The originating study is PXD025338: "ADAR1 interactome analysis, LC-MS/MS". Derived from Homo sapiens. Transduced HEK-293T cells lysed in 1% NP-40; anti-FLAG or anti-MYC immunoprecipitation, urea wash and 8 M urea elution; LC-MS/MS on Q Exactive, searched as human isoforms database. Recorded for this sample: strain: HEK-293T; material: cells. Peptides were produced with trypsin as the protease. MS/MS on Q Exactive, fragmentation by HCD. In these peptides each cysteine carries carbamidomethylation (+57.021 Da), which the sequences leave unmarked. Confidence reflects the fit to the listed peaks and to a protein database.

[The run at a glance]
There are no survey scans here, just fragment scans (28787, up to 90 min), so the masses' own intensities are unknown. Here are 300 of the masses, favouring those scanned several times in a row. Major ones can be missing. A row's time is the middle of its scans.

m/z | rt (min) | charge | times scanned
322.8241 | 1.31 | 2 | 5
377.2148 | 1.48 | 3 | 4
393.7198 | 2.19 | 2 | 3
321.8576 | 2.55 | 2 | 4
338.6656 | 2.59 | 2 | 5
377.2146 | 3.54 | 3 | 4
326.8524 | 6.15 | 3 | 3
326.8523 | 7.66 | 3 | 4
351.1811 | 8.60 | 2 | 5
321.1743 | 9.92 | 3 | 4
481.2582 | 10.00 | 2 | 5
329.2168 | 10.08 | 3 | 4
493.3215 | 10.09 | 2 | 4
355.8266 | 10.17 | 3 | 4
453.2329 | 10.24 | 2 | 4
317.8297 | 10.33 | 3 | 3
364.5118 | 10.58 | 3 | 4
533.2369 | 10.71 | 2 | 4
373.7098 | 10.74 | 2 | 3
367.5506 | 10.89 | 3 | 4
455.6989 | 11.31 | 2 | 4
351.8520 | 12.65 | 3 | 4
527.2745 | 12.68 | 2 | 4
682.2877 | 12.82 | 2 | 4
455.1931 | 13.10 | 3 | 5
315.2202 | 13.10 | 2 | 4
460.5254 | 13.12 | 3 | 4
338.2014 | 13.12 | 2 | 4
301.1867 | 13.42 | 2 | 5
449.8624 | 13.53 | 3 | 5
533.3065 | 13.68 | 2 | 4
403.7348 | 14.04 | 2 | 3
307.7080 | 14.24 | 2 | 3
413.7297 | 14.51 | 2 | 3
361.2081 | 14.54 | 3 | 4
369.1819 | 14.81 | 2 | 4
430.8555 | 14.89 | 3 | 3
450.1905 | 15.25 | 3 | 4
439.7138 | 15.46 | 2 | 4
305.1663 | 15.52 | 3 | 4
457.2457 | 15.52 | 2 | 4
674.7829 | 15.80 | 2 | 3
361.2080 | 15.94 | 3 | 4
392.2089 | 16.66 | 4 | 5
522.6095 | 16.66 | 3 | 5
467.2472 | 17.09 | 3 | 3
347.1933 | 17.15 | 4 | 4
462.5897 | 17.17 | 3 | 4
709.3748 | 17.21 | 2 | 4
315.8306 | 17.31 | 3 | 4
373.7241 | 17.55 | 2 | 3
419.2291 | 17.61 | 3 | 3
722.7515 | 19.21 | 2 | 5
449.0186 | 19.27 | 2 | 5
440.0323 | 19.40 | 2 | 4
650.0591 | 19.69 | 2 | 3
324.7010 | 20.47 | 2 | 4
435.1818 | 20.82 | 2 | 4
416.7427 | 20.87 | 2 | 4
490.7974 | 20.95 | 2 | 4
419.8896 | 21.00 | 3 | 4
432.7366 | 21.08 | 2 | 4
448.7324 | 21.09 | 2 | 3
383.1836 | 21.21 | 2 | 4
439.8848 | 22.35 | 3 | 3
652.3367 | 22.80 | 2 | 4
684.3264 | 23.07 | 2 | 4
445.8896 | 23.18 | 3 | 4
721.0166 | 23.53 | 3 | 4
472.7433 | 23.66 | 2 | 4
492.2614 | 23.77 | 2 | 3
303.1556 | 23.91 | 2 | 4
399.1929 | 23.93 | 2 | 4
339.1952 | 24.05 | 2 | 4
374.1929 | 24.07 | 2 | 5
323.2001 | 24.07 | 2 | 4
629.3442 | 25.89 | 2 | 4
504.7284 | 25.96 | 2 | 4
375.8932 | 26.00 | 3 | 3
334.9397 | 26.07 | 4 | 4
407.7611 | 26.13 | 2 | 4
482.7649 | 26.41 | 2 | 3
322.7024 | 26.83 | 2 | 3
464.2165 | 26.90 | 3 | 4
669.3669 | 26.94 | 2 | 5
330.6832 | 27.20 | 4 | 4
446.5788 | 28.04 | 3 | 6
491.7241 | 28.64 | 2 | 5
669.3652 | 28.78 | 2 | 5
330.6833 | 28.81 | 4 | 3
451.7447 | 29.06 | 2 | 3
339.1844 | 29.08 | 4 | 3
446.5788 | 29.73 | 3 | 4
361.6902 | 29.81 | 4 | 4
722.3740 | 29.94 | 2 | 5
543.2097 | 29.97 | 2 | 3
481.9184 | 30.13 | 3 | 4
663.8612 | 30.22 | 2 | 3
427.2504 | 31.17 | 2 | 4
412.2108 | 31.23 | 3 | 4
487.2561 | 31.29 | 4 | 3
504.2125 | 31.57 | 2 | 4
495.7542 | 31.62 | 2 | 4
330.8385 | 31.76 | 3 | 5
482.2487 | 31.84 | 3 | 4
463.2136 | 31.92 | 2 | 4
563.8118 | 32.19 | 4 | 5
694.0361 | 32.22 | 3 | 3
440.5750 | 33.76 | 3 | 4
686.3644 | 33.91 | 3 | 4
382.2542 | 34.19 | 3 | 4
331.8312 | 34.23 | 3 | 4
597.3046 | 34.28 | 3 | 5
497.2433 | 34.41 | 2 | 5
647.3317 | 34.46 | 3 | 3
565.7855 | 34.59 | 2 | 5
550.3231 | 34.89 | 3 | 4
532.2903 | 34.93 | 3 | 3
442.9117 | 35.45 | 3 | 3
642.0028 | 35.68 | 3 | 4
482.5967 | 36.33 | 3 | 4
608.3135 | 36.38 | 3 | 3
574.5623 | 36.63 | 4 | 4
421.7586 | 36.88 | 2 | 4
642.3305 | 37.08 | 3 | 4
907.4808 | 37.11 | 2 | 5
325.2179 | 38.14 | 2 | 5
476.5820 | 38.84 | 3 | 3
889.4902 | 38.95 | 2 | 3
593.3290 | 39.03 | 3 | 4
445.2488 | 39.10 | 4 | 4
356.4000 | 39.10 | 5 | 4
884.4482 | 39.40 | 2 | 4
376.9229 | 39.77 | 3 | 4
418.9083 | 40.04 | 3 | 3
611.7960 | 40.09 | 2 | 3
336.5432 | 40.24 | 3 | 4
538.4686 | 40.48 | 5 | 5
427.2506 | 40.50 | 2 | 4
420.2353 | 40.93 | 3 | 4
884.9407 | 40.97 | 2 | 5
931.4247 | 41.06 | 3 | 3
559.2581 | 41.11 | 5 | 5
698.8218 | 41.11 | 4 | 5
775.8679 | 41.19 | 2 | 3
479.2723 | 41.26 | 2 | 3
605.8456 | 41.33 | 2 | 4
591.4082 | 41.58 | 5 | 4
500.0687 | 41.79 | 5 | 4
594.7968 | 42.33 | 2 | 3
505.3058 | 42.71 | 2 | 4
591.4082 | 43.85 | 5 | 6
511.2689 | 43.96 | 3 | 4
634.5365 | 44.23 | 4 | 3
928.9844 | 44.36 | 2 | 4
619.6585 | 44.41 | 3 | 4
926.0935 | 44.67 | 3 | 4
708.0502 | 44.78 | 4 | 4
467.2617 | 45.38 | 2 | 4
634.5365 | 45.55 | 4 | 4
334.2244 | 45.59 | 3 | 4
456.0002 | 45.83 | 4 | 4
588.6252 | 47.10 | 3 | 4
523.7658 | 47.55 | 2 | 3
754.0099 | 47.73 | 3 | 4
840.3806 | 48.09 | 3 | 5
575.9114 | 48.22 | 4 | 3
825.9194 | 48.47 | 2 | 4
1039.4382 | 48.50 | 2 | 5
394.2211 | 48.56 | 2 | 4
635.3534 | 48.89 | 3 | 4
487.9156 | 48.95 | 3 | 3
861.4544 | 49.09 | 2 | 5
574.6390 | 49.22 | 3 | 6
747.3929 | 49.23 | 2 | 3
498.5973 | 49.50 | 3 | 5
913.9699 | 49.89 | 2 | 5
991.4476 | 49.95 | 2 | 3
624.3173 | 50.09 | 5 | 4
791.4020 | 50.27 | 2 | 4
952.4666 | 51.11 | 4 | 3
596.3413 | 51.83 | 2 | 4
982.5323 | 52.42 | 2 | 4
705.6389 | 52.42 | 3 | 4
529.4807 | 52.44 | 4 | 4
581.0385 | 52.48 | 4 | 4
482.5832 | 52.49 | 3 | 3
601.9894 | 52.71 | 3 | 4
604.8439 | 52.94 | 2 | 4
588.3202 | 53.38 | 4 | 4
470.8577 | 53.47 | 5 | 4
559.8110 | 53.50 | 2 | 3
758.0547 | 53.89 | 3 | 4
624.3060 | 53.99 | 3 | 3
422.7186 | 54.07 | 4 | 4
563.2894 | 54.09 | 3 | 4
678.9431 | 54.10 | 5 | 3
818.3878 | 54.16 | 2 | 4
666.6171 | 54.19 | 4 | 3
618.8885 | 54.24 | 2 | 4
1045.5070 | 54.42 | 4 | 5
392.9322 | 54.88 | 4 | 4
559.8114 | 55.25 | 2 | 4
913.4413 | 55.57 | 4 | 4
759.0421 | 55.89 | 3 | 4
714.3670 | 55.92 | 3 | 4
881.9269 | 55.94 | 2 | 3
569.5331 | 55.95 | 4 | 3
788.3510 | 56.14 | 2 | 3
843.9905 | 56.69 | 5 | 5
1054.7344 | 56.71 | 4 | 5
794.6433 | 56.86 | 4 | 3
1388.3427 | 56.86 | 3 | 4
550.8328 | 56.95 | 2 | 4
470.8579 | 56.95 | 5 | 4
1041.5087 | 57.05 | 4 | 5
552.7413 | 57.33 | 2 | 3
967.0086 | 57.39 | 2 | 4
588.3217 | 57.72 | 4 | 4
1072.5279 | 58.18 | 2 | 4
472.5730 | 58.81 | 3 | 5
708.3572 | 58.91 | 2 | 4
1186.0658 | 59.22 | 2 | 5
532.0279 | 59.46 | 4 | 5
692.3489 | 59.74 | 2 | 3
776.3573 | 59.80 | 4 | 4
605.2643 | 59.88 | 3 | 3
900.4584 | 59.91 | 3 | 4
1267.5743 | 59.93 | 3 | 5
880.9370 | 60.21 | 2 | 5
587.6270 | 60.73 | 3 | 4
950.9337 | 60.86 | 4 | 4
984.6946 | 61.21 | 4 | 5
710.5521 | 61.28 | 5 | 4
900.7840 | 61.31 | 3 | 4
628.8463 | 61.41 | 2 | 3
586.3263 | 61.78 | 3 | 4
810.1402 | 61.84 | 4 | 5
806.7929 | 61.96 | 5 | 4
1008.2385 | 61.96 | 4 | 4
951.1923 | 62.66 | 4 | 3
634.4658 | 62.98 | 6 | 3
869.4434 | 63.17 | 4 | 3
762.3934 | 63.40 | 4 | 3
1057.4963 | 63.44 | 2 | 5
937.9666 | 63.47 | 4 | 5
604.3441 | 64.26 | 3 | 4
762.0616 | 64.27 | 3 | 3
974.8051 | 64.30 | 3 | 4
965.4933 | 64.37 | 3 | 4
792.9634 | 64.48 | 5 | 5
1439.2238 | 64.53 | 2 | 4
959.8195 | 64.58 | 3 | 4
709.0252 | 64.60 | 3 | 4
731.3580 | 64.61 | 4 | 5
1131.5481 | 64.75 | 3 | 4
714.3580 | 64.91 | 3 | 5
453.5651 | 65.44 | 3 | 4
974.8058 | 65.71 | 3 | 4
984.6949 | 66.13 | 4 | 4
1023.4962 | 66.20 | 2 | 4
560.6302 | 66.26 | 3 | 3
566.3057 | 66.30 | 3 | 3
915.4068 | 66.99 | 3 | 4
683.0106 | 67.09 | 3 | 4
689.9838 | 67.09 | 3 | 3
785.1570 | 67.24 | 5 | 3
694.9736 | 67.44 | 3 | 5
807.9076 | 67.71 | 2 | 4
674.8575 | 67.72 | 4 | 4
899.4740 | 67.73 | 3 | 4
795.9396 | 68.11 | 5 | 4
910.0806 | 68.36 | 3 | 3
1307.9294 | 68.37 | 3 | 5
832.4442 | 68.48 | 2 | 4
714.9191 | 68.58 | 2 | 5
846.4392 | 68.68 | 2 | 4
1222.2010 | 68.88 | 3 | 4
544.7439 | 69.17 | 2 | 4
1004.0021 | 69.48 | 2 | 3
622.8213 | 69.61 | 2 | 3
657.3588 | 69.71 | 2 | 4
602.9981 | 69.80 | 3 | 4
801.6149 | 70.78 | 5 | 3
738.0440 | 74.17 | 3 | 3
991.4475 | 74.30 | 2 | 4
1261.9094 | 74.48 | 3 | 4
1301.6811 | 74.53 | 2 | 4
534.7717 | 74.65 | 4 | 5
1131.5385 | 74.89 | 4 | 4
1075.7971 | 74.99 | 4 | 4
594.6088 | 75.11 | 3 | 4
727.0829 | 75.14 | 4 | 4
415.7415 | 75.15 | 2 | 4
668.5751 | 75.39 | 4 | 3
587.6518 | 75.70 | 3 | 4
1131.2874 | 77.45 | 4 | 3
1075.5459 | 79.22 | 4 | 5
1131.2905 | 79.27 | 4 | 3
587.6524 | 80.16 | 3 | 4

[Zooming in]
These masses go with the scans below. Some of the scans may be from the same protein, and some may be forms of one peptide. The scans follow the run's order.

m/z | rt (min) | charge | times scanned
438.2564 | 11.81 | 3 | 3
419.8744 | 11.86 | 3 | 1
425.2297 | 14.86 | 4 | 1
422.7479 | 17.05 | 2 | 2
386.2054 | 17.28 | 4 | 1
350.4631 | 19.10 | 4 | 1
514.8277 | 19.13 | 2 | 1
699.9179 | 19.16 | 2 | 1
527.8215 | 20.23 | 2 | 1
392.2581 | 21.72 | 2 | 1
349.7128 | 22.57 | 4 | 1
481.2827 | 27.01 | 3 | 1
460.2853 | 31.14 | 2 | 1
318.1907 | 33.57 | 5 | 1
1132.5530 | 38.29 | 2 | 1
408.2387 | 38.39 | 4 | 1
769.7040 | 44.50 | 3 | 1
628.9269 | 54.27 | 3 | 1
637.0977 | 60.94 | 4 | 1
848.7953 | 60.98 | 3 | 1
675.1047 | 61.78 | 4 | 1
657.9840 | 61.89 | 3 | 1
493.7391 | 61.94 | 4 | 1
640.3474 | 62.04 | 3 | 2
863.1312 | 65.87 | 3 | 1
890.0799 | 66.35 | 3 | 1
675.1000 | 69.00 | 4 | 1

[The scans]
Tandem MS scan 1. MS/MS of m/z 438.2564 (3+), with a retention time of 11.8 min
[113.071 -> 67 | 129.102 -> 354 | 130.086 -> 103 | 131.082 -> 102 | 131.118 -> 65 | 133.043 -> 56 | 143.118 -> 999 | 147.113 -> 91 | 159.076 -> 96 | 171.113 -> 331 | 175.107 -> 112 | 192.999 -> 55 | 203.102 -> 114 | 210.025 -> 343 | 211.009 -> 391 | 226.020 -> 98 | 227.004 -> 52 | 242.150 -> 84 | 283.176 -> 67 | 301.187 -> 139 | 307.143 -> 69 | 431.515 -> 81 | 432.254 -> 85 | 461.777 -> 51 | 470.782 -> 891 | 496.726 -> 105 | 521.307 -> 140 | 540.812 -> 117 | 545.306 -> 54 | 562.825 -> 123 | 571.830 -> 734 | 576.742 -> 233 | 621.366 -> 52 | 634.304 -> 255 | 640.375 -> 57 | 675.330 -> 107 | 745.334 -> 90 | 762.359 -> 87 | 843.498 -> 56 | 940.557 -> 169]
Suggested sequence: AVTTPGKKGATPGK
Assignment confidence: 99%
Explained peaks: 129.102 y1-H2O | 130.086 y1-NH3 | 143.118 a2 | 147.113 y1 | 171.113 b2 | 175.107 int. TT-CO | 203.102 int. TT | 283.176 y3-H2O | 301.187 y3 | 432.254 precursor-H2O^3 | 461.777 y10-H2O^2 | 470.782 y10^2 | 521.307 y11^2 | 562.825 y12-H2O^2 | 571.830 y12^2 | 621.366 y13^2 | 640.375 y7-H2O | 843.498 y9 | 940.557 y10

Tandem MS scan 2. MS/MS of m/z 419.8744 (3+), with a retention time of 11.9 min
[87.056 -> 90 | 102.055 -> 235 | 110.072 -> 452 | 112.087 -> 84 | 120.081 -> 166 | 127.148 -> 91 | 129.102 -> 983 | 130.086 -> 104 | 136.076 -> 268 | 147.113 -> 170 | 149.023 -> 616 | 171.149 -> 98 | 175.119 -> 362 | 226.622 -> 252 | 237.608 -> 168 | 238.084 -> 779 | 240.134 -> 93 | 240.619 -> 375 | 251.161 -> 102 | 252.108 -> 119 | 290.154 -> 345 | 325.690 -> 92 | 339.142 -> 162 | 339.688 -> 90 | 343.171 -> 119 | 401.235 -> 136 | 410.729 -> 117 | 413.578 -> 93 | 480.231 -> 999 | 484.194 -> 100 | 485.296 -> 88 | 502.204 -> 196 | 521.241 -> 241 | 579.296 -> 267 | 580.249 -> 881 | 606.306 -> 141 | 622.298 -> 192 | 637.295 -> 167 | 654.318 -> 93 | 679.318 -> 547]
Suggested sequence: RGEHVVCGSTR
Assignment confidence: 99%
Explained peaks: 102.055 imm. E | 110.072 imm. H | 112.087 imm. R-NH3 | 175.119 y1 | 240.619 b4^2 | 290.154 b5^2 | 339.688 b6^2 | 343.171 b3 | 480.231 b4 | 579.296 b5 | 580.249 y5 | 679.318 y6

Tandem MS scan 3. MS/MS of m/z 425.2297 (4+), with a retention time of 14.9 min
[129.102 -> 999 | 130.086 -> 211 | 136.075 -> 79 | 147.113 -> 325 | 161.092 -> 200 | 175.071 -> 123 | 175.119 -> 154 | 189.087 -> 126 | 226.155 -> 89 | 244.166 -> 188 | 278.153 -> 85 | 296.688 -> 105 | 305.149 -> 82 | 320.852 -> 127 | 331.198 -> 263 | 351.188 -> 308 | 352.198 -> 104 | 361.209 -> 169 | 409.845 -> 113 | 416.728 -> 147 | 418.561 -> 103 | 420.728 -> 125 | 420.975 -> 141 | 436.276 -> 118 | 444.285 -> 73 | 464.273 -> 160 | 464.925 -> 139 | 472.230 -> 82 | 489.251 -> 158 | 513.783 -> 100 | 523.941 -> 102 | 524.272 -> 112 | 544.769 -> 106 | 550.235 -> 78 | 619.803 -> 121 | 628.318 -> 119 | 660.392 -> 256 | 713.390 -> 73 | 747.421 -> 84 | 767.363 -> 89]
Suggested sequence: RGHIKEPLGTHGHMK
Assignment confidence: 99%
Explained peaks: 129.102 y1-H2O | 130.086 y1-NH3 | 147.113 y1 | 278.153 y2 | 296.688 b5^2 | 305.149 y5^2 | 351.188 b3 | 361.209 b6^2 | 420.728 precursor-H2O^4 | 420.975 precursor-NH3^4 | 436.276 a4 | 464.273 b4 | 472.230 y4 | 489.251 y9^2 | 544.769 y10-H2O^2 | 767.363 y7

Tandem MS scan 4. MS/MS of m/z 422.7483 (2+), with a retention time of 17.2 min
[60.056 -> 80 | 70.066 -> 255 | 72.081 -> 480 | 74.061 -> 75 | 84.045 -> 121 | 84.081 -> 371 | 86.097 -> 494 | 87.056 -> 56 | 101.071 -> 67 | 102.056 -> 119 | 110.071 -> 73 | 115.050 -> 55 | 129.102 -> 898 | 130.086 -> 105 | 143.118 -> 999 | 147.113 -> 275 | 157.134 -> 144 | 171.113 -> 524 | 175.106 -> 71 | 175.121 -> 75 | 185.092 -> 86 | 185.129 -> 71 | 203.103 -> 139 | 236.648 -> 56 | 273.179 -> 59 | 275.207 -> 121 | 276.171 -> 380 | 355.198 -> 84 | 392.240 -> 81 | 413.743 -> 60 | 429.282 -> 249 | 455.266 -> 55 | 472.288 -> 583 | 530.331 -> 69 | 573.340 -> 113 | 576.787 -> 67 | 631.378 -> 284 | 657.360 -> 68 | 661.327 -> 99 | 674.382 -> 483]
Relative to scan 1, the neutral mass is about 468.27 Da lighter. The peaks in common include that scan's b2 and y1. Moved by the same mass, divided by the ion's charge: that scan's y10 to 472.288 (y4 here), y10^2 to 236.648 (y4^2 here).
Suggested sequence: AVTTPGK[Carbamyl]K
Assignment confidence: 70%
Explained peaks: 70.066 imm. P | 72.081 imm. V | 74.061 imm. T | 84.081 imm. K-NH3 | 129.102 y1-H2O | 130.086 y1-NH3 | 143.118 a2 | 147.113 y1 | 171.113 b2 | 175.106 int. TT-CO | 185.092 int. TT-H2O | 203.103 int. TT | 236.648 y4^2 | 355.198 b4-H2O | 413.743 precursor-H2O^2 | 455.266 y4-NH3 | 472.288 y4 | 573.340 y5 | 657.360 y6-NH3 | 674.382 y6

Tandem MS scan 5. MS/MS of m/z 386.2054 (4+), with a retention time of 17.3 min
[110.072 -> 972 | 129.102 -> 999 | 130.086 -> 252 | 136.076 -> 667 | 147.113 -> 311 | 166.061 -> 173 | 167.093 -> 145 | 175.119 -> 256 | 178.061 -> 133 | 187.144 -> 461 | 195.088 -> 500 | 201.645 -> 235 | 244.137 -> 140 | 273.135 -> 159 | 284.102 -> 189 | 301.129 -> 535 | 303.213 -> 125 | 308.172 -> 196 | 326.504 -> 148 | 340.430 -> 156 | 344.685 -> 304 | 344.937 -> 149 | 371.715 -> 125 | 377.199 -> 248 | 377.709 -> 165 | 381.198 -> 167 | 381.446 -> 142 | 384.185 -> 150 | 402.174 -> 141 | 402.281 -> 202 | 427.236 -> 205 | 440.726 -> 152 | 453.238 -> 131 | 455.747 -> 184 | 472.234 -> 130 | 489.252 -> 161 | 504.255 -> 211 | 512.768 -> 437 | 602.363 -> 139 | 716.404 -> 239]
Compared with scan 3, this peptide measures about 156.10 Da lighter. The peaks in common include that scan's y1, y4 and y9^2. Moved by the same mass: scan 3's b3 to 195.088 (b2 here), b4 to 308.172 (b3 here).
Suggested sequence: GHIKEPLGTHGHMK
Assignment confidence: 99%
Explained peaks: 110.072 imm. H | 129.102 y1-H2O | 130.086 y1-NH3 | 147.113 y1 | 167.093 a2 | 195.088 b2 | 308.172 b3 | 326.504 y9^3 | 384.185 y7^2 | 440.726 y8^2 | 472.234 y4 | 489.252 y9^2
Further peaks fit a co-eluting peptide: YHTINGHNAEVRK/4 at m/z 385.45, with 301.129 b2 | 303.213 y2 | 402.174 b3 | 402.281 y3 | 602.363 y5 | 716.404 y6

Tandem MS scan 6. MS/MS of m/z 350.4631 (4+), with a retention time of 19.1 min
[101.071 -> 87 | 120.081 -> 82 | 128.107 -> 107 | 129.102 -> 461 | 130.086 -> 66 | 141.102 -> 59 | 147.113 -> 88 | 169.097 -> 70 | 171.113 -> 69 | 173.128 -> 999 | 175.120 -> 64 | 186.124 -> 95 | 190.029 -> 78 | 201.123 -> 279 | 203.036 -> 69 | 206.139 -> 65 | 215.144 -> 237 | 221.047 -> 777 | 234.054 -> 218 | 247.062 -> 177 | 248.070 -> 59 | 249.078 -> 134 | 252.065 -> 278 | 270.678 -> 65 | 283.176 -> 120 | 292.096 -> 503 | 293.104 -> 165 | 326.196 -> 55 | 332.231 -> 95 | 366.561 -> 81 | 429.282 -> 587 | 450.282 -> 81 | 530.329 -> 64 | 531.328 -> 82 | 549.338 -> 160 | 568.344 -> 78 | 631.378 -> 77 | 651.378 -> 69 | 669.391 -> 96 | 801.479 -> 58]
Suggested sequence: TVTPAKAVTTPGKK
Assignment confidence: 99%
Explained peaks: 129.102 y1-H2O | 130.086 y1-NH3 | 141.102 int. PA-CO | 147.113 y1 | 169.097 int. PA | 171.113 int. AV | 173.128 a2 | 186.124 int. GK | 201.123 b2 | 215.144 y4^2 | 283.176 int. PGK | 326.196 b7-H2O^2 | 332.231 y3 | 366.561 y11^3 | 429.282 y4 | 530.329 y5 | 549.338 y11^2 | 568.344 int. PAKAVT | 631.378 y6 | 651.378 b7-H2O | 669.391 b7 | 801.479 y8

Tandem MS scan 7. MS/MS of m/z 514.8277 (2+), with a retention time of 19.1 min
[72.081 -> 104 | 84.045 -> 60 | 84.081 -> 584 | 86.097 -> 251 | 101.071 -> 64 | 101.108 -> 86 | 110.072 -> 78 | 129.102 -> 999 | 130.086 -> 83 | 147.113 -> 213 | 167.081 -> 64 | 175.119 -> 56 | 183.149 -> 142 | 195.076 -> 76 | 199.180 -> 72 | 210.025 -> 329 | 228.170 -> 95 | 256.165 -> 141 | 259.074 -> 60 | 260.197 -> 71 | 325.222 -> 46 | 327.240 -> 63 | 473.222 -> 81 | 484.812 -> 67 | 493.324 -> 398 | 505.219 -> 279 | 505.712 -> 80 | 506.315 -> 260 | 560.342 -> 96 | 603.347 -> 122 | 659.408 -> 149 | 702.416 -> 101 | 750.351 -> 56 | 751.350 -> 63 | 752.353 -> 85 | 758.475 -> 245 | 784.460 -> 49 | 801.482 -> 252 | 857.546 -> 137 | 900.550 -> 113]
Suggested sequence: KVVVSPTK[Carbamyl]K
Assignment confidence: 85%
Explained peaks: 72.081 imm. V | 84.081 imm. K-NH3 | 101.108 a1 | 129.102 y1-H2O | 130.086 y1-NH3 | 147.113 y1 | 228.170 b2 | 327.240 b3 | 506.315 precursor-NH3^2 | 603.347 y5 | 702.416 y6 | 784.460 y7-NH3 | 801.482 y7 | 900.550 y8

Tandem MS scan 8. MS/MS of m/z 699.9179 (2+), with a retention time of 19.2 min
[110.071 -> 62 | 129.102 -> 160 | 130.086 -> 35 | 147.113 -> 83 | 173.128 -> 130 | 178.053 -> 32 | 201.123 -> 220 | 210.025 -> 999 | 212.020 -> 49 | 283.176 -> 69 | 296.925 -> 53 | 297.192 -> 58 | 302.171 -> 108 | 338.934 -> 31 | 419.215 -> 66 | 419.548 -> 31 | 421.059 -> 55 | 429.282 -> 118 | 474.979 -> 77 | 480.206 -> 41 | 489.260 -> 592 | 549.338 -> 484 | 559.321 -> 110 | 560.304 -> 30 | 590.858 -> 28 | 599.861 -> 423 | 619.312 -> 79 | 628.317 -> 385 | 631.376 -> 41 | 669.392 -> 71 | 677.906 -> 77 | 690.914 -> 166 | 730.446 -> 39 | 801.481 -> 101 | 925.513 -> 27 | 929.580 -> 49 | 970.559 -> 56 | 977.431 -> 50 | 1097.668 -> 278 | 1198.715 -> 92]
Same neutral mass as scan 6, at another charge and at about the same time. Shared peaks include that scan's b2, b7, y1, y4, y6, y8 and y11^2.
Suggested sequence: TVTPAKAVTTPGKK
Assignment confidence: 99%
Explained peaks: 129.102 y1-H2O | 130.086 y1-NH3 | 147.113 y1 | 173.128 a2 | 201.123 b2 | 283.176 int. PGK | 297.192 int. PAK | 302.171 b3 | 429.282 y4 | 549.338 y11^2 | 590.858 y12-H2O^2 | 599.861 y12^2 | 631.376 y6 | 669.392 b7 | 690.914 precursor-H2O^2 | 730.446 y7 | 801.481 y8 | 929.580 y9 | 970.559 b10 | 1097.668 y11 | 1198.715 y12

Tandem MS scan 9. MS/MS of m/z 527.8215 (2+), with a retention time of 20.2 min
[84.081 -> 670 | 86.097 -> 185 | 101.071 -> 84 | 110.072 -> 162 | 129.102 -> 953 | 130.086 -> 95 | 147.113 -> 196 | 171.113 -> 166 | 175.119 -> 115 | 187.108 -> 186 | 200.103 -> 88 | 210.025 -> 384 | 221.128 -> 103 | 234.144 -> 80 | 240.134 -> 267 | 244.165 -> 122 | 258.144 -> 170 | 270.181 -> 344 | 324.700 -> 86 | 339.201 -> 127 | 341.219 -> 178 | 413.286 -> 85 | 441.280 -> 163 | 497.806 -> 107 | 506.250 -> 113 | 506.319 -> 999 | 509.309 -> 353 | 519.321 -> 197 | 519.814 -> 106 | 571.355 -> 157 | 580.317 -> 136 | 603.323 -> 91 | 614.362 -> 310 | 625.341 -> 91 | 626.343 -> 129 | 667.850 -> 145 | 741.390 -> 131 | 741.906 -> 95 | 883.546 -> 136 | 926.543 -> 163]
Suggested sequence: KGAAIPAK[Carbamyl]GAK
Assignment confidence: 40%
Explained peaks: 84.081 imm. K-NH3 | 86.097 imm. L/I | 129.102 y1-H2O | 130.086 y1-NH3 | 147.113 y1 | 240.134 b3-NH3 | 258.144 y3-NH3 | 413.286 a5 | 441.280 b5 | 614.362 y6 | 926.543 y10

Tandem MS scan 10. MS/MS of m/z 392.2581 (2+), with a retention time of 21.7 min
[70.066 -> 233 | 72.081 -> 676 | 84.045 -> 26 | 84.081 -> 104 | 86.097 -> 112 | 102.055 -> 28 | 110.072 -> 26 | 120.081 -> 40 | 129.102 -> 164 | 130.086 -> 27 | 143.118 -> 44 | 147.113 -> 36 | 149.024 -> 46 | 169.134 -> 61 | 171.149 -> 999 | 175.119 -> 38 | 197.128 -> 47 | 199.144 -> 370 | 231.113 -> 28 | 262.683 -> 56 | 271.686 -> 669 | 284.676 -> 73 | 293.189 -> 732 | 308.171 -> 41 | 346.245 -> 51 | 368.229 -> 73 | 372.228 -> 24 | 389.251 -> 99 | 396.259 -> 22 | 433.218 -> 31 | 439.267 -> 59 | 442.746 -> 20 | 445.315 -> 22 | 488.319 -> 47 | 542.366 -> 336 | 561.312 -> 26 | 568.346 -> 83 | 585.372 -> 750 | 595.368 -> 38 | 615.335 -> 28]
Suggested sequence: VVPVK[Carbamyl]AK
Assignment confidence: 90%
Explained peaks: 70.066 imm. P | 72.081 imm. V | 84.081 imm. K-NH3 | 129.102 y1-H2O | 130.086 y1-NH3 | 147.113 y1 | 169.134 int. VP-CO | 171.149 a2 | 197.128 int. VP | 199.144 b2 | 284.676 y5-NH3^2 | 293.189 y5^2 | 368.229 int. PVK[Carbamyl] | 372.228 y3-NH3 | 389.251 y3 | 439.267 int. PVK[Carbamyl]A | 488.319 y4 | 568.346 y5-NH3 | 585.372 y5

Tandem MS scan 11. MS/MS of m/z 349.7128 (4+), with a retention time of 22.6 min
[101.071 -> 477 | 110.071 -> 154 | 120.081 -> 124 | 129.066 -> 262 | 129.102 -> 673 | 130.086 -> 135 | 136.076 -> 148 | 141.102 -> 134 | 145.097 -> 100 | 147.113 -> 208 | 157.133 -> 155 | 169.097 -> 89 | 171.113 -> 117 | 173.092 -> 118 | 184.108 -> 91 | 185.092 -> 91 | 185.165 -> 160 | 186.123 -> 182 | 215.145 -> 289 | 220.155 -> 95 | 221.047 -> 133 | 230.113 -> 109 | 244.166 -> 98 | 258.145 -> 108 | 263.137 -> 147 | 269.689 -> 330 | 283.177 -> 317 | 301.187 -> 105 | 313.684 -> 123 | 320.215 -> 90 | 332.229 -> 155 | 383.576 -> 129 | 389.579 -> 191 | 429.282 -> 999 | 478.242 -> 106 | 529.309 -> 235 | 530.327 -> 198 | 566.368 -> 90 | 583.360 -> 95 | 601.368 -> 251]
Suggested sequence: GATPGKALVATPGKK
Assignment confidence: 99%
Explained peaks: 101.071 a2 | 129.066 b2 | 129.102 y1-H2O | 130.086 y1-NH3 | 145.097 int. AT-CO | 147.113 y1 | 171.113 int. VA | 173.092 int. AT | 186.123 int. GK | 215.145 y4^2 | 230.113 b3 | 283.177 int. PGK | 301.187 y6^2 | 332.229 y3 | 389.579 y12^3 | 429.282 y4 | 530.327 y5 | 566.368 int. PGKALV | 583.360 y6-H2O | 601.368 y6

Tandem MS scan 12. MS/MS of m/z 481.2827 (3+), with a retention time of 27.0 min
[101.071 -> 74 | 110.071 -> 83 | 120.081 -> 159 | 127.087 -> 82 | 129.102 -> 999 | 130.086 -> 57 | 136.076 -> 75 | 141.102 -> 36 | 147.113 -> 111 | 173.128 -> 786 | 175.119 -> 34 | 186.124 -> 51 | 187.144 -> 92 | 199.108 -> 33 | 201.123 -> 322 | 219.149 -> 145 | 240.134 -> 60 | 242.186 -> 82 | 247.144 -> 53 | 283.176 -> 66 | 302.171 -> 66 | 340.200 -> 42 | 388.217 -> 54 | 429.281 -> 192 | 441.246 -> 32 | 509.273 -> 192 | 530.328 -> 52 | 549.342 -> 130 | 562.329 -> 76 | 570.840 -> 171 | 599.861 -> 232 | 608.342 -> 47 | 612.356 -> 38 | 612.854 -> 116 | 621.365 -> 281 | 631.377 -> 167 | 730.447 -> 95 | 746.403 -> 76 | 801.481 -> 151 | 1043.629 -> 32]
Relative to scan 6, the neutral mass is about 43.00 Da heavier. Shared peaks include that scan's b2, y1, y4, y5, y6 and y8. Shifted by that mass, divided by the ion's charge: scan 6's y11^2 to 570.840.
Suggested sequence: TVTPAK[Carbamyl]AVTTPGKK
Assignment confidence: 85%
Explained peaks: 129.102 y1-H2O | 130.086 y1-NH3 | 147.113 y1 | 173.128 a2 | 186.124 int. GK | 199.108 int. TP | 201.123 b2 | 283.176 int. PGK | 302.171 b3 | 340.200 int. PAK[Carbamyl] | 429.281 y4 | 441.246 int. TPAK[Carbamyl] | 530.328 y5 | 562.329 y11-NH3^2 | 570.840 y11^2 | 612.356 y12-H2O^2 | 612.854 y12-NH3^2 | 621.365 y12^2 | 631.377 y6 | 730.447 y7 | 801.481 y8 | 1043.629 y10

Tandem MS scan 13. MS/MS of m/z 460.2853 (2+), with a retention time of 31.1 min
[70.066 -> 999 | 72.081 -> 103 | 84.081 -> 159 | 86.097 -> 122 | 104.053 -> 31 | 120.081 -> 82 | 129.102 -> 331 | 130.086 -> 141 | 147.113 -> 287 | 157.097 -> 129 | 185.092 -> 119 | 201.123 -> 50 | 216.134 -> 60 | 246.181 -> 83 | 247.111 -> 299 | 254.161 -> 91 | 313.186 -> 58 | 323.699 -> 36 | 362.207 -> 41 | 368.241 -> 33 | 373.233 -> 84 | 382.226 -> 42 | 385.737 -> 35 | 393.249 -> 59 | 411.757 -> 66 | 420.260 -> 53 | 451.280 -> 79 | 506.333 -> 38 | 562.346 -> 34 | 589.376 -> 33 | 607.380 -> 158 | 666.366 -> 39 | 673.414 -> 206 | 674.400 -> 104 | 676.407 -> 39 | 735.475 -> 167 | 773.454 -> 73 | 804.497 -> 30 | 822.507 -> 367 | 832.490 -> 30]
Suggested sequence: PSKTLFVK
Assignment confidence: 99%
Explained peaks: 70.066 imm. P | 72.081 imm. V | 84.081 imm. K-NH3 | 86.097 imm. L/I | 120.081 imm. F | 129.102 y1-H2O | 130.086 y1-NH3 | 147.113 y1 | 157.097 a2 | 185.092 b2 | 216.134 int. SK | 246.181 y2 | 313.186 b3 | 362.207 int. TLF | 368.241 y6^2 | 393.249 y3 | 411.757 y7^2 | 451.280 precursor-H2O^2 | 506.333 y4 | 589.376 y5-H2O | 607.380 y5 | 735.475 y6 | 773.454 b7 | 804.497 y7-H2O | 822.507 y7

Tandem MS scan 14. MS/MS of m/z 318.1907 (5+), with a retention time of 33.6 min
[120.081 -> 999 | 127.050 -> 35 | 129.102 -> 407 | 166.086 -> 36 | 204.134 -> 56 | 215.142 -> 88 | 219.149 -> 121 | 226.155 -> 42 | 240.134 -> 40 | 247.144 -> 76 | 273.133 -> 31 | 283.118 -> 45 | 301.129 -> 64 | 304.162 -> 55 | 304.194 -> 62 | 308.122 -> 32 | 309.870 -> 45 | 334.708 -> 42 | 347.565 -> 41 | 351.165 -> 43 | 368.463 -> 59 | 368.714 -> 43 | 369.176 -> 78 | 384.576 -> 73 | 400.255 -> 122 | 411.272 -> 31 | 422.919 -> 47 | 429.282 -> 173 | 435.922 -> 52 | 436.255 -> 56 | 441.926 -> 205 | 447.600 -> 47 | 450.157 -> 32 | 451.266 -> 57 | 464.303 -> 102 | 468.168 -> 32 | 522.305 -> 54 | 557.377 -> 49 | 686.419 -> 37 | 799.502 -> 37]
Suggested sequence: VFGNEIKLEKPKGK
Assignment confidence: 99%
Explained peaks: 120.081 imm. F | 129.102 y1-H2O | 204.134 y2 | 215.142 y4^2 | 219.149 a2 | 226.155 int. KP | 247.144 b2 | 304.162 b3 | 309.870 y8^3 | 334.708 y6-H2O^2 | 347.565 y9^3 | 400.255 y7^2 | 411.272 y4-H2O | 429.282 y4 | 447.600 y12^3 | 464.303 y8^2 | 557.377 y5 | 686.419 y6 | 799.502 y7

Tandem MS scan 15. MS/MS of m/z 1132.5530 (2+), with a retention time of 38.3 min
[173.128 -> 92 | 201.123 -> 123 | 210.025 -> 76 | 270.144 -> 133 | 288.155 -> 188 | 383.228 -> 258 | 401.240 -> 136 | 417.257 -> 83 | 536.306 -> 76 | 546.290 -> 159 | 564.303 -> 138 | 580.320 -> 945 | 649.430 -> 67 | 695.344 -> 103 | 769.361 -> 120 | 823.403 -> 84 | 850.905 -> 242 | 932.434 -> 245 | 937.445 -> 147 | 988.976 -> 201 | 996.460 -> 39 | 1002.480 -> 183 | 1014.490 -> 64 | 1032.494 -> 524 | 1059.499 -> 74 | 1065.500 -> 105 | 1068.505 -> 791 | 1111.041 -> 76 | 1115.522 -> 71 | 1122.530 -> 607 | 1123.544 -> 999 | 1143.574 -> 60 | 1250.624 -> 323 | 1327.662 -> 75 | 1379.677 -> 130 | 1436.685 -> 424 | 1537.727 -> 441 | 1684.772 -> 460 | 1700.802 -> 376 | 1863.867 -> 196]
Suggested sequence: SISLYYTGEKGQNQDYRGGK
Assignment confidence: 99%
Explained peaks: 173.128 a2 | 201.123 b2 | 270.144 b3-H2O | 288.155 b3 | 383.228 b4-H2O | 401.240 b4 | 417.257 y4 | 536.306 a5 | 546.290 b5-H2O | 564.303 b5 | 580.320 y5 | 695.344 y6 | 769.361 y14^2 | 823.403 y7 | 850.905 y15^2 | 932.434 y16^2 | 937.445 y8 | 988.976 y17^2 | 996.460 b9-H2O | 1002.480 b17^2 | 1014.490 b9 | 1032.494 y18^2 | 1059.499 b19^2 | 1065.500 y9 | 1122.530 y10 | 1123.544 precursor-H2O^2 | 1250.624 y11 | 1327.662 b12 | 1379.677 y12 | 1436.685 y13 | 1537.727 y14 | 1684.772 b15 | 1700.802 y15 | 1863.867 y16

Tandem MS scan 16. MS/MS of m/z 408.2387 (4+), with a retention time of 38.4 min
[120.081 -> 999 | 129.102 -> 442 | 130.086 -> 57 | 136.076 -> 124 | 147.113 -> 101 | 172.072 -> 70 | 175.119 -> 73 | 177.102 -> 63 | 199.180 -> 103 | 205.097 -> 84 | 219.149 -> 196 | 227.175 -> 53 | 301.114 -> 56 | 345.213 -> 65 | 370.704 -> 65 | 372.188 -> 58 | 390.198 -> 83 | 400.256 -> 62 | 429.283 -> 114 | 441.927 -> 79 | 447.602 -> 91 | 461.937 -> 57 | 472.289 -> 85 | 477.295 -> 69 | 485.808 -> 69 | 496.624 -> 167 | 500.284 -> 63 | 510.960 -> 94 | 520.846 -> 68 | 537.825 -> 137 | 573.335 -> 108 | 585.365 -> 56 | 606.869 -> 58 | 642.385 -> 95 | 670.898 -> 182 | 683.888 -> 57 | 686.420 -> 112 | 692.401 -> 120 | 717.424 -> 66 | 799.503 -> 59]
Compared with scan 14, the neutral mass is about 43.01 Da heavier. Shared peaks include scan 14's y4, y6, y7, y7^2 and y12^3.
Suggested sequence: [Carbamyl]-VFGNEIKLEKPKGK
Assignment confidence: 80%
Alternative assignments: VFGNEIK[Carbamyl]LEKPKGK, 5%
Explained peaks (first sequence): 120.081 imm. F | 129.102 y1-H2O | 130.086 y1-NH3 | 147.113 y1 | 172.072 int. GN | 177.102 int. FG-CO | 205.097 int. FG | 301.114 int. GNE | 400.256 y7^2 | 429.283 y4 | 447.602 y12^3 | 496.624 y13^3 | 520.846 y9^2 | 585.365 y10^2 | 642.385 y11^2 | 670.898 y12^2 | 686.420 y6 | 799.503 y7

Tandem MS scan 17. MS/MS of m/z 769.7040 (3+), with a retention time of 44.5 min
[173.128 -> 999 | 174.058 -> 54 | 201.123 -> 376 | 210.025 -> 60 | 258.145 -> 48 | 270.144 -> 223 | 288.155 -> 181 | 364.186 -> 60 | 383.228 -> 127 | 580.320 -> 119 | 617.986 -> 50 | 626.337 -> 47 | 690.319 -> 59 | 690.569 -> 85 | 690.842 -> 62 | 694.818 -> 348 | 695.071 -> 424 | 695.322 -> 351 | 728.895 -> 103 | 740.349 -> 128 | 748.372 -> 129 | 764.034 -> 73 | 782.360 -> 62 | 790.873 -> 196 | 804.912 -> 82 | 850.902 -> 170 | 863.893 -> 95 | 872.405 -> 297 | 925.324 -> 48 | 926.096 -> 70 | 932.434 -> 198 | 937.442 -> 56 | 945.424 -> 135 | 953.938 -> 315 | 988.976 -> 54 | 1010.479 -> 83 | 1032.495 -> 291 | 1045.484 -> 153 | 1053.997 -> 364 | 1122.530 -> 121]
Suggested sequence: SISLYYTGEK[Carbamyl]GQNQDYRGGK
Assignment confidence: 35%
Explained peaks: 173.128 a2 | 201.123 b2 | 270.144 b3-H2O | 288.155 b3 | 364.186 int. SLY | 383.228 b4-H2O | 580.320 y5 | 740.349 y13^2 | 764.034 precursor-NH3^3 | 782.360 y14-NH3^2 | 790.873 y14^2 | 863.893 y15-NH3^2 | 872.405 y15^2 | 937.442 y8 | 945.424 y16-NH3^2 | 953.938 y16^2 | 1010.479 y17^2 | 1045.484 y18-NH3^2 | 1053.997 y18^2 | 1122.530 y10

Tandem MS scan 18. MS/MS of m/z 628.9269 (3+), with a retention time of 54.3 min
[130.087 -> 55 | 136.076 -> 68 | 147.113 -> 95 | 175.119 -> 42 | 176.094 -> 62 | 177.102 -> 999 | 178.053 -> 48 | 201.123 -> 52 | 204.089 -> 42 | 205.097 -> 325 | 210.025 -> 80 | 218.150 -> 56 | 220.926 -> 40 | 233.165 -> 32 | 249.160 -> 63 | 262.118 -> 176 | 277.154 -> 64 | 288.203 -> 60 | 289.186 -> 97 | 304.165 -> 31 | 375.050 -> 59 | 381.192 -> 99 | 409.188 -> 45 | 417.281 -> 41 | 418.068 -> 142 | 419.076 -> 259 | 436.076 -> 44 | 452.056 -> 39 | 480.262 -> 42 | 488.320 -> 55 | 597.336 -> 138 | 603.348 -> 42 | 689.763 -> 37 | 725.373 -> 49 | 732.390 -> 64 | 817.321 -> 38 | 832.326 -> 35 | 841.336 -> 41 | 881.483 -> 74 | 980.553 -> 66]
Suggested sequence: GFGFVDFNSEEDAKAAK with an iron(III) ion in place of three protons (+52.911 Da); the site is not settled
Assignment confidence: 90%
Explained peaks: 130.087 y1-NH3 | 147.113 y1 | 177.102 a2 | 201.123 y2-NH3 | 205.097 b2 | 218.150 y2 | 262.118 b3 | 289.186 y3 | 304.165 int. GFV | 381.192 a4 | 409.188 b4 | 417.281 y4 | 488.320 y5 | 603.348 y6 | 732.390 y7 | 832.326 y15-NH3^2

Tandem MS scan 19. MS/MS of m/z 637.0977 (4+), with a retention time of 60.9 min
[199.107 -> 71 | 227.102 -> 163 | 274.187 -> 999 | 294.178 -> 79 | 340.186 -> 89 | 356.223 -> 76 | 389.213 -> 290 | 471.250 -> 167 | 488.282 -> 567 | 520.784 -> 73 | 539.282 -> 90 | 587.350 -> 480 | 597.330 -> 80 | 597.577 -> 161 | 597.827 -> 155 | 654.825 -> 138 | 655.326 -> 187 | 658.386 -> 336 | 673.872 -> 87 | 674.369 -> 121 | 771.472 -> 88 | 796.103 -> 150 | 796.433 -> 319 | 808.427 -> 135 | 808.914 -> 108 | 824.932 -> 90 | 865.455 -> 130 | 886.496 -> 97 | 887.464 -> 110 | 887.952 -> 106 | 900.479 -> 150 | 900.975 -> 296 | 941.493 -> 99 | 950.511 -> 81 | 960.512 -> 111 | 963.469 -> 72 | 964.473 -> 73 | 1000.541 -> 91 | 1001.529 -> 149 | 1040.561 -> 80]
Suggested sequence: SAPELKTGISDVFAKN[Deamidated]DLAVVDVR
Assignment confidence: 60%
Alternative assignments: SAPELKTGISDVFAKNDLAVVDVR via the M+1 peak, 20%
Explained peaks (first sequence): 199.107 int. PE-CO | 227.102 int. PE | 274.187 y2 | 294.178 y5^2 | 340.186 int. PEL | 389.213 y3 | 471.250 y4-NH3 | 488.282 y4 | 587.350 y5 | 597.577 y22^4 | 597.827 y22^4+i | 658.386 y6 | 674.369 y12^2 | 771.472 y7 | 796.433 y22^3 | 824.932 y15^2 | 886.496 y8 | 887.952 b17^2 | 900.975 y17-H2O^2 | 960.512 y18^2 | 1001.529 y9

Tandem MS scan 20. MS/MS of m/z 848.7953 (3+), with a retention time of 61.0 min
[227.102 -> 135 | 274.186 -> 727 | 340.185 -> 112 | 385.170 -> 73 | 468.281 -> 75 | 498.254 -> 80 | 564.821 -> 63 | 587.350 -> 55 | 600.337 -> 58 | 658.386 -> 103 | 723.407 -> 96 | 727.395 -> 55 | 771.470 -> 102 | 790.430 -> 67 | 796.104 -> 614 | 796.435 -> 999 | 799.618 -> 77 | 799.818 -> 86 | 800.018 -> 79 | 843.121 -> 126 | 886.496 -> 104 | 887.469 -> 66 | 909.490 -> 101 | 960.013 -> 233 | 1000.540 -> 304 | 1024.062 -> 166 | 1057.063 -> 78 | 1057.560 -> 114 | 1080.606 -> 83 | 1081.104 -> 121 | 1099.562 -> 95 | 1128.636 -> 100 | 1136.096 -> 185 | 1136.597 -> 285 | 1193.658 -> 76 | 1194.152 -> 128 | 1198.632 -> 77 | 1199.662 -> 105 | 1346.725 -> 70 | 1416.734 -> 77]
Suggested sequence: SAPELKTGISDVFAKNDLAVVDVR
Assignment confidence: 99%
Explained peaks: 227.102 int. PE | 274.186 y2 | 340.185 int. PEL | 385.170 b4 | 468.281 int. PELK | 498.254 b5 | 564.821 y10^2 | 587.350 y5 | 600.337 y11^2 | 658.386 y6 | 723.407 y13^2 | 727.395 b7 | 771.470 y7 | 796.104 y22^3 | 796.435 y22^3+i | 843.121 precursor-NH3^3 | 886.496 y8 | 909.490 y17^2 | 960.013 y18^2 | 1000.540 y9 | 1024.062 y19^2 | 1080.606 y20^2 | 1081.104 y20^2+i | 1099.562 b11 | 1128.636 y10 | 1136.096 b22^2 | 1136.597 b22^2+i | 1193.658 y22^2 | 1194.152 y22^2+i | 1198.632 b12 | 1199.662 y11 | 1416.734 b14

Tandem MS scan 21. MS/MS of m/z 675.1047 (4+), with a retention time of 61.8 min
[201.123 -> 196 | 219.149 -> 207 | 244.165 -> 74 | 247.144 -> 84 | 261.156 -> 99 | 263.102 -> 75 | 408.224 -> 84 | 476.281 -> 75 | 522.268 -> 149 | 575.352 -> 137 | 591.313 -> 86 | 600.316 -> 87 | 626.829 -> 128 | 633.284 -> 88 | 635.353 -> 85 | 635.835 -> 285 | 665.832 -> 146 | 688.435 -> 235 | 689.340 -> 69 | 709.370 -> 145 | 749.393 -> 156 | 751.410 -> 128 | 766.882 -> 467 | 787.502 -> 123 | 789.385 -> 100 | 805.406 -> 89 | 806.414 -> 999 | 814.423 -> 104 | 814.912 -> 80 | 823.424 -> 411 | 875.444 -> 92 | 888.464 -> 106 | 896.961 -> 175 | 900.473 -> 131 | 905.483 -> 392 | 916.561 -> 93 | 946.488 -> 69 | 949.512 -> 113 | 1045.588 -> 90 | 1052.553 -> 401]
Suggested sequence: KQKVEGTEPTTAFN[Deamidated]LFVGNLNFNK
Assignment confidence: 98%
Explained peaks: 219.149 int. FV-CO | 247.144 int. FV | 261.156 y2 | 263.102 int. FN[Deamidated] | 408.224 y3 | 522.268 y4 | 591.313 b11-H2O^2 | 600.316 b11^2 | 626.829 b12-H2O^2 | 633.284 int. PTTAFN[Deamidated] | 635.353 y5 | 635.835 b12^2 | 709.370 b13^2 | 749.393 y6 | 766.882 b14^2 | 789.385 y7-NH3 | 806.414 y7 | 814.423 y22^3 | 814.912 b15-NH3^2 | 823.424 b15^2 | 888.464 y8-NH3 | 896.961 b16^2 | 900.473 b8 | 905.483 y8 | 946.488 b17^2 | 1052.553 y9

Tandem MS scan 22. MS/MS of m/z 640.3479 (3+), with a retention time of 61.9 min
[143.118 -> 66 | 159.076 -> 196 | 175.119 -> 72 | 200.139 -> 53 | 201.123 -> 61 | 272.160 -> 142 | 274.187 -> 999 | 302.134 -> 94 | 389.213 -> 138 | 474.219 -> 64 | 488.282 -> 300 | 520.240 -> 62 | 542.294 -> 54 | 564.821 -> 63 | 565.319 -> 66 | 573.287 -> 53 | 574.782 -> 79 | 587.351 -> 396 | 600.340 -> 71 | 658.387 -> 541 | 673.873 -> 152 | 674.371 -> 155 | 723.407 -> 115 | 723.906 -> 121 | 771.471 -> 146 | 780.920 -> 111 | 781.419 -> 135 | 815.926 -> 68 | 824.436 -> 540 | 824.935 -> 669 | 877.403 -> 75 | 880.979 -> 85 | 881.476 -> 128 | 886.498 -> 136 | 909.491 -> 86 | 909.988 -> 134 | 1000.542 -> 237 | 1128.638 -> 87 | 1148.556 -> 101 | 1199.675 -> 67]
Against scan 20, the neutral mass is about 625.34 Da lighter. Recurring here: scan 20's y8, y9, y10, y10^2, y11, y11^2, y13^2 and y17^2. Moved by the same mass, divided by the ion's charge: that scan's b11 to 474.219 (b5 here), b12 to 573.287 (b6 here), y22^2 to 880.979 (y16^2 here).
Suggested sequence: TGISDVFAKNDLAVVDVR
Assignment confidence: 99%
Explained peaks: 159.076 b2 | 175.119 y1 | 200.139 int. AK | 201.123 int. IS | 272.160 b3 | 274.187 y2 | 302.134 int. SDV | 389.213 y3 | 474.219 b5 | 488.282 y4 | 564.821 y10^2 | 565.319 y10^2+i | 573.287 b6 | 574.782 b11^2 | 587.351 y5 | 600.340 y11^2 | 658.387 y6 | 673.873 y12^2 | 674.371 y12^2+i | 723.407 y13^2 | 723.906 y13^2+i | 771.471 y7 | 780.920 y14^2 | 781.419 y14^2+i | 815.926 y15-NH3^2 | 824.436 y15^2 | 824.935 y15^2+i | 880.979 y16^2 | 881.476 y16^2+i | 886.498 y8 | 909.491 y17^2 | 909.988 y17^2+i | 1000.542 y9 | 1128.638 y10 | 1148.556 b11 | 1199.675 y11

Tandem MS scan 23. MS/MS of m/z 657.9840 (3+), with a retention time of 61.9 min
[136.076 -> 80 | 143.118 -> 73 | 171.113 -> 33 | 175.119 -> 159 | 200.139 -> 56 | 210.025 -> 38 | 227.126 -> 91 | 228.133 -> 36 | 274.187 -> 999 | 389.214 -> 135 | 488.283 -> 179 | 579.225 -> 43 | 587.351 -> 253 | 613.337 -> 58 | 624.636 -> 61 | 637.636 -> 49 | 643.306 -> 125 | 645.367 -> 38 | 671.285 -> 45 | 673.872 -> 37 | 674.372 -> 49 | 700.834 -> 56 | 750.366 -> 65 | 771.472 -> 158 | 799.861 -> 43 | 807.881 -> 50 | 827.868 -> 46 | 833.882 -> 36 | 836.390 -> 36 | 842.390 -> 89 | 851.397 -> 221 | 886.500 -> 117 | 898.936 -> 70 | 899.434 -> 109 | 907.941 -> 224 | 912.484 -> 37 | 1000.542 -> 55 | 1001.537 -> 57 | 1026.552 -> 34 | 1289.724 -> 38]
Relative to scan 22, this peptide measures about 52.91 Da heavier. The peaks in common include that scan's y2, y3, y4, y5, y7, y8, y9 and y12^2.
Suggested sequence: TGISDVFAKNDLAVVDVR with an iron(III) ion in place of three protons (+52.911 Da) (unlocalised)
Assignment confidence: 90%
Explained peaks: 143.118 int. GI-CO | 171.113 int. GI | 175.119 y1 | 200.139 int. AK | 274.187 y2 | 389.214 y3 | 488.283 y4 | 587.351 y5 | 673.872 y12^2 | 674.372 y12^2+i | 771.472 y7 | 886.500 y8 | 1000.542 y9

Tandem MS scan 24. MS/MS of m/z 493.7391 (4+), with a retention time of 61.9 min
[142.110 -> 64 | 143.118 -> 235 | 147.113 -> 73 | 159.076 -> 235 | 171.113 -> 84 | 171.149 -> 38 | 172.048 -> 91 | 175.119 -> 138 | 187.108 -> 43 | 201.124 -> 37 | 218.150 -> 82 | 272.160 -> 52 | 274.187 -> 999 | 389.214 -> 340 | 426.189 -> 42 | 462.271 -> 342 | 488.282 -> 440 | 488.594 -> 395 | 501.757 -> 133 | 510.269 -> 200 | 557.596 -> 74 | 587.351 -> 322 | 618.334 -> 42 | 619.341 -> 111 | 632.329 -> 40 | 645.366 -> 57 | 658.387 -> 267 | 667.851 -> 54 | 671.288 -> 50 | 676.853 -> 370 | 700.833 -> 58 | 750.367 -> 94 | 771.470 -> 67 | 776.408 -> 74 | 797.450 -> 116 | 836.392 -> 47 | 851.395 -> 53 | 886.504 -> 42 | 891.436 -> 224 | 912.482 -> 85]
The same neutral mass as scan 23, at another charge and at about the same time. A modification may sit on another residue here, which would move the fragments between the two sites. The peaks in common include that scan's y1, y2, y3, y4, y5 and y7.
Suggested sequence: TGISDVFAKNDLAVVDVR plus an iron(III) ion in place of three protons (+52.911 Da), site not determined
Assignment confidence: 90%
Explained peaks: 143.118 int. GI-CO | 159.076 b2 | 171.113 int. GI | 175.119 y1 | 201.124 int. IS | 272.160 b3 | 274.187 y2 | 389.214 y3 | 488.282 y4 | 587.351 y5 | 658.387 y6 | 771.470 y7

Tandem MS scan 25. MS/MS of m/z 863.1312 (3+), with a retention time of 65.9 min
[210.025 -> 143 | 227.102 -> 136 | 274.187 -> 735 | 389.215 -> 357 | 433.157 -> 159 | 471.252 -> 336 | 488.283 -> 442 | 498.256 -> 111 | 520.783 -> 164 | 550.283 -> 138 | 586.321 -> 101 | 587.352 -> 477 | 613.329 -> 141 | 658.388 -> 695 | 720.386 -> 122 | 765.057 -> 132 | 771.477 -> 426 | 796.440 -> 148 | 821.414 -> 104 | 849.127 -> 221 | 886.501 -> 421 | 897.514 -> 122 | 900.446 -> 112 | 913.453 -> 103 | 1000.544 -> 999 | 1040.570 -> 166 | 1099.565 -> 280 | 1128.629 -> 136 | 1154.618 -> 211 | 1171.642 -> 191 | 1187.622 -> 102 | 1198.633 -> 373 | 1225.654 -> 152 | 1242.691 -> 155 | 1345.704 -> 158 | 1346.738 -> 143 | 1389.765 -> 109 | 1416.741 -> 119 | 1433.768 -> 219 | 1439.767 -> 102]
Compared with scan 20, this peptide measures about 43.01 Da heavier. The peaks in common include scan 20's b12, b14, y2, y5, y6, y7, y8 and y9. Moved by the same mass, divided by the ion's charge: scan 20's y10 to 1171.642, y10^2 to 586.321, y11 to 1242.691.
Suggested sequence: SAPELKTGISDVFAK[Carbamyl]NDLAVVDVR
Assignment confidence: 90%
Explained peaks: 227.102 int. PE | 274.187 y2 | 389.215 y3 | 471.252 y4-NH3 | 488.283 y4 | 498.256 b5 | 550.283 b11^2 | 586.321 y10^2 | 587.352 y5 | 613.329 y11-NH3^2 | 658.388 y6 | 771.477 y7 | 886.501 y8 | 897.514 b9 | 900.446 b17-NH3^2 | 1000.544 y9 | 1099.565 b11 | 1154.618 y10-NH3 | 1171.642 y10 | 1198.633 b12 | 1225.654 y11-NH3 | 1242.691 y11 | 1345.704 b13 | 1389.765 y12 | 1416.741 b14

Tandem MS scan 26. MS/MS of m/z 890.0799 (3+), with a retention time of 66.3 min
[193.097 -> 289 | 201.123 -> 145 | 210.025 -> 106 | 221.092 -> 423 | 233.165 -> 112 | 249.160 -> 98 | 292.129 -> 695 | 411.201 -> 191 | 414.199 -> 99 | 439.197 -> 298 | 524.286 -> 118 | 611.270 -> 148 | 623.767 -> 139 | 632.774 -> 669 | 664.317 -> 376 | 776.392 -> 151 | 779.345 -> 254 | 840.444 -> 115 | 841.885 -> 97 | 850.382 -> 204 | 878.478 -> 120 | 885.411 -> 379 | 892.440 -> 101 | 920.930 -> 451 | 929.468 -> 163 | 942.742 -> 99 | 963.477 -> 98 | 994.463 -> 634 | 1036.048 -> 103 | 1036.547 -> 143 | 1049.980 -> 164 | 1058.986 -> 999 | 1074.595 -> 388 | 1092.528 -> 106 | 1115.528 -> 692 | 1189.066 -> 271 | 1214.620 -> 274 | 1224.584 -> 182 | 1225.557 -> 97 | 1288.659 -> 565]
Suggested sequence: GYAFIEFASFEDAKEALN[Deamidated]SCNKR
Assignment confidence: 98%
Explained peaks: 193.097 a2 | 221.092 b2 | 292.129 b3 | 411.201 a4 | 439.197 b4 | 664.317 y5 | 779.345 y6 | 841.885 y14^2 | 885.411 y15^2 | 892.440 y7 | 920.930 y16^2 | 963.477 y8 | 994.463 y17^2 | 1049.980 y18-H2O^2 | 1058.986 y18^2 | 1092.528 y9 | 1115.528 y19^2 | 1189.066 y20^2 | 1224.584 y21^2

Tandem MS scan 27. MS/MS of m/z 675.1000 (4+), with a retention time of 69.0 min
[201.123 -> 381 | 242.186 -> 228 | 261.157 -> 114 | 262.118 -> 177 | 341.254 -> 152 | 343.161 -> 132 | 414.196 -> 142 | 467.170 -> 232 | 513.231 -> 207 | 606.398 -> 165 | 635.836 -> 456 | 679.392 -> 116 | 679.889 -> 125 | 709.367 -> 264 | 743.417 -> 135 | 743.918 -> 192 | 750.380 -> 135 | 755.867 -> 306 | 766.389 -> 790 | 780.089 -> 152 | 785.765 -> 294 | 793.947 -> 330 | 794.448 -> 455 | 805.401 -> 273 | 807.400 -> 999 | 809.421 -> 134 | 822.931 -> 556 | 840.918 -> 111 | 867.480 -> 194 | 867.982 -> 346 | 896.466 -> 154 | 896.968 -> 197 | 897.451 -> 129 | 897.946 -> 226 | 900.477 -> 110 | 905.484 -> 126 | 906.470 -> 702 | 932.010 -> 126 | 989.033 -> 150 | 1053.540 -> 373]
Same precursor as scan 21, but 7 min later. A modification may sit on another residue here, which would move the fragments between the two sites. Shared peaks include that scan's b8, b12^2, b13^2 and y2.
Suggested sequence: KQKVEGTEPTTAFNLFVGN[Deamidated]LNFNK
Assignment confidence: 50%
Alternative assignments: KQKVEGTEPTTAFNLFVGNLN[Deamidated]FNK, 30%; KQKVEGTEPTTAFNLFVGNLNFN[Deamidated]K, 5%
Explained peaks (first sequence): 261.157 y2 | 262.118 int. FN | 343.161 int. N[Deamidated]LN | 635.836 b12^2 | 709.367 b13^2 | 750.380 y6 | 766.389 b14^2 | 807.400 y7 | 822.931 b15^2 | 896.466 b16^2 | 896.968 b16^2+i | 900.477 b8 | 906.470 y8 | 1053.540 y9

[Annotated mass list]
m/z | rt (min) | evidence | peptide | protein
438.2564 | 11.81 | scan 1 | AVTTPGKKGATPGK | NCL
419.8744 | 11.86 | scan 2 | RGEHVVCGSTR | TUT7
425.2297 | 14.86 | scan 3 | RGHIKEPLGTHGHMK | TSR1
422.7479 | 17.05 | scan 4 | AVTTPGK[Carbamyl]K (uncertain) | NCL, if the peptide is right
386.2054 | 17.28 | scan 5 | GHIKEPLGTHGHMK | TSR1
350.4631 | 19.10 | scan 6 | TVTPAKAVTTPGKK | NCL
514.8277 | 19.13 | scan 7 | KVVVSPTK[Carbamyl]K | NCL
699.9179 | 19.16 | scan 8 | TVTPAKAVTTPGKK | NCL
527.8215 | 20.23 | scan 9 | KGAAIPAK[Carbamyl]GAK (only a guess) | NCL, if the peptide is right
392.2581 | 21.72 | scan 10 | VVPVK[Carbamyl]AK | NCL
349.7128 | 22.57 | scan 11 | GATPGKALVATPGKK | NCL
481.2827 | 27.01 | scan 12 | TVTPAK[Carbamyl]AVTTPGKK | NCL
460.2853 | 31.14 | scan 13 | PSKTLFVK | NCL
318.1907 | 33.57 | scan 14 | VFGNEIKLEKPKGK | NCL
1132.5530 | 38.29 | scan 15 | SISLYYTGEKGQNQDYRGGK | NCL
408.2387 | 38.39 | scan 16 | [Carbamyl]-VFGNEIKLEKPKGK (site uncertain) | NCL
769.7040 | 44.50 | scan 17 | SISLYYTGEK[Carbamyl]GQNQDYRGGK (only a guess) | NCL, if the peptide is right
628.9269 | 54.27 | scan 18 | GFGFVDFNSEEDAKAAK plus an iron(III) ion in place of three protons (+52.911 Da), site not determined | NCL
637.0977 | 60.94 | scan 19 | SAPELKTGISDVFAKN[Deamidated]DLAVVDVR (uncertain) | NCL
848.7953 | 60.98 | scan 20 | SAPELKTGISDVFAKNDLAVVDVR | NCL
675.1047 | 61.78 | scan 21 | KQKVEGTEPTTAFN[Deamidated]LFVGNLNFNK | NCL
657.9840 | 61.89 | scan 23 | TGISDVFAKNDLAVVDVR with an iron(III) ion in place of three protons (+52.911 Da) (unlocalised) | NCL
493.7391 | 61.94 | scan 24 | TGISDVFAKNDLAVVDVR, carrying an iron(III) ion in place of three protons (+52.911 Da) at an undetermined site | NCL
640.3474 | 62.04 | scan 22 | TGISDVFAKNDLAVVDVR | NCL
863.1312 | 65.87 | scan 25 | SAPELKTGISDVFAK[Carbamyl]NDLAVVDVR | NCL
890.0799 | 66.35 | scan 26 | GYAFIEFASFEDAKEALN[Deamidated]SCNKR | NCL
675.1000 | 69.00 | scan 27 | KQKVEGTEPTTAFNLFVGN[Deamidated]LNFNK (site uncertain) | NCL

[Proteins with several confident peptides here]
- Scans 1, 6, 7, 8, 10, 11, 12, 13, 14, 15, 16, 18, 19, 20, 21, 22, 23, 24, 25, 26 and 27: 13 peptides of Nucleolin (NCL, P19338). These scans cover residues 63-71, 97-125, 224-230, 295-342, 371-384, 458-477, 524-546, 570-577 and 611-627 of its 710 residues. Scans 4, 9 and 17 may belong here too.
- Scans 3 and 5: 2 peptides of Pre-rRNA-processing protein TSR1 homolog (TSR1, Q2NL82). These scans cover residues 738-752 of its 804 residues.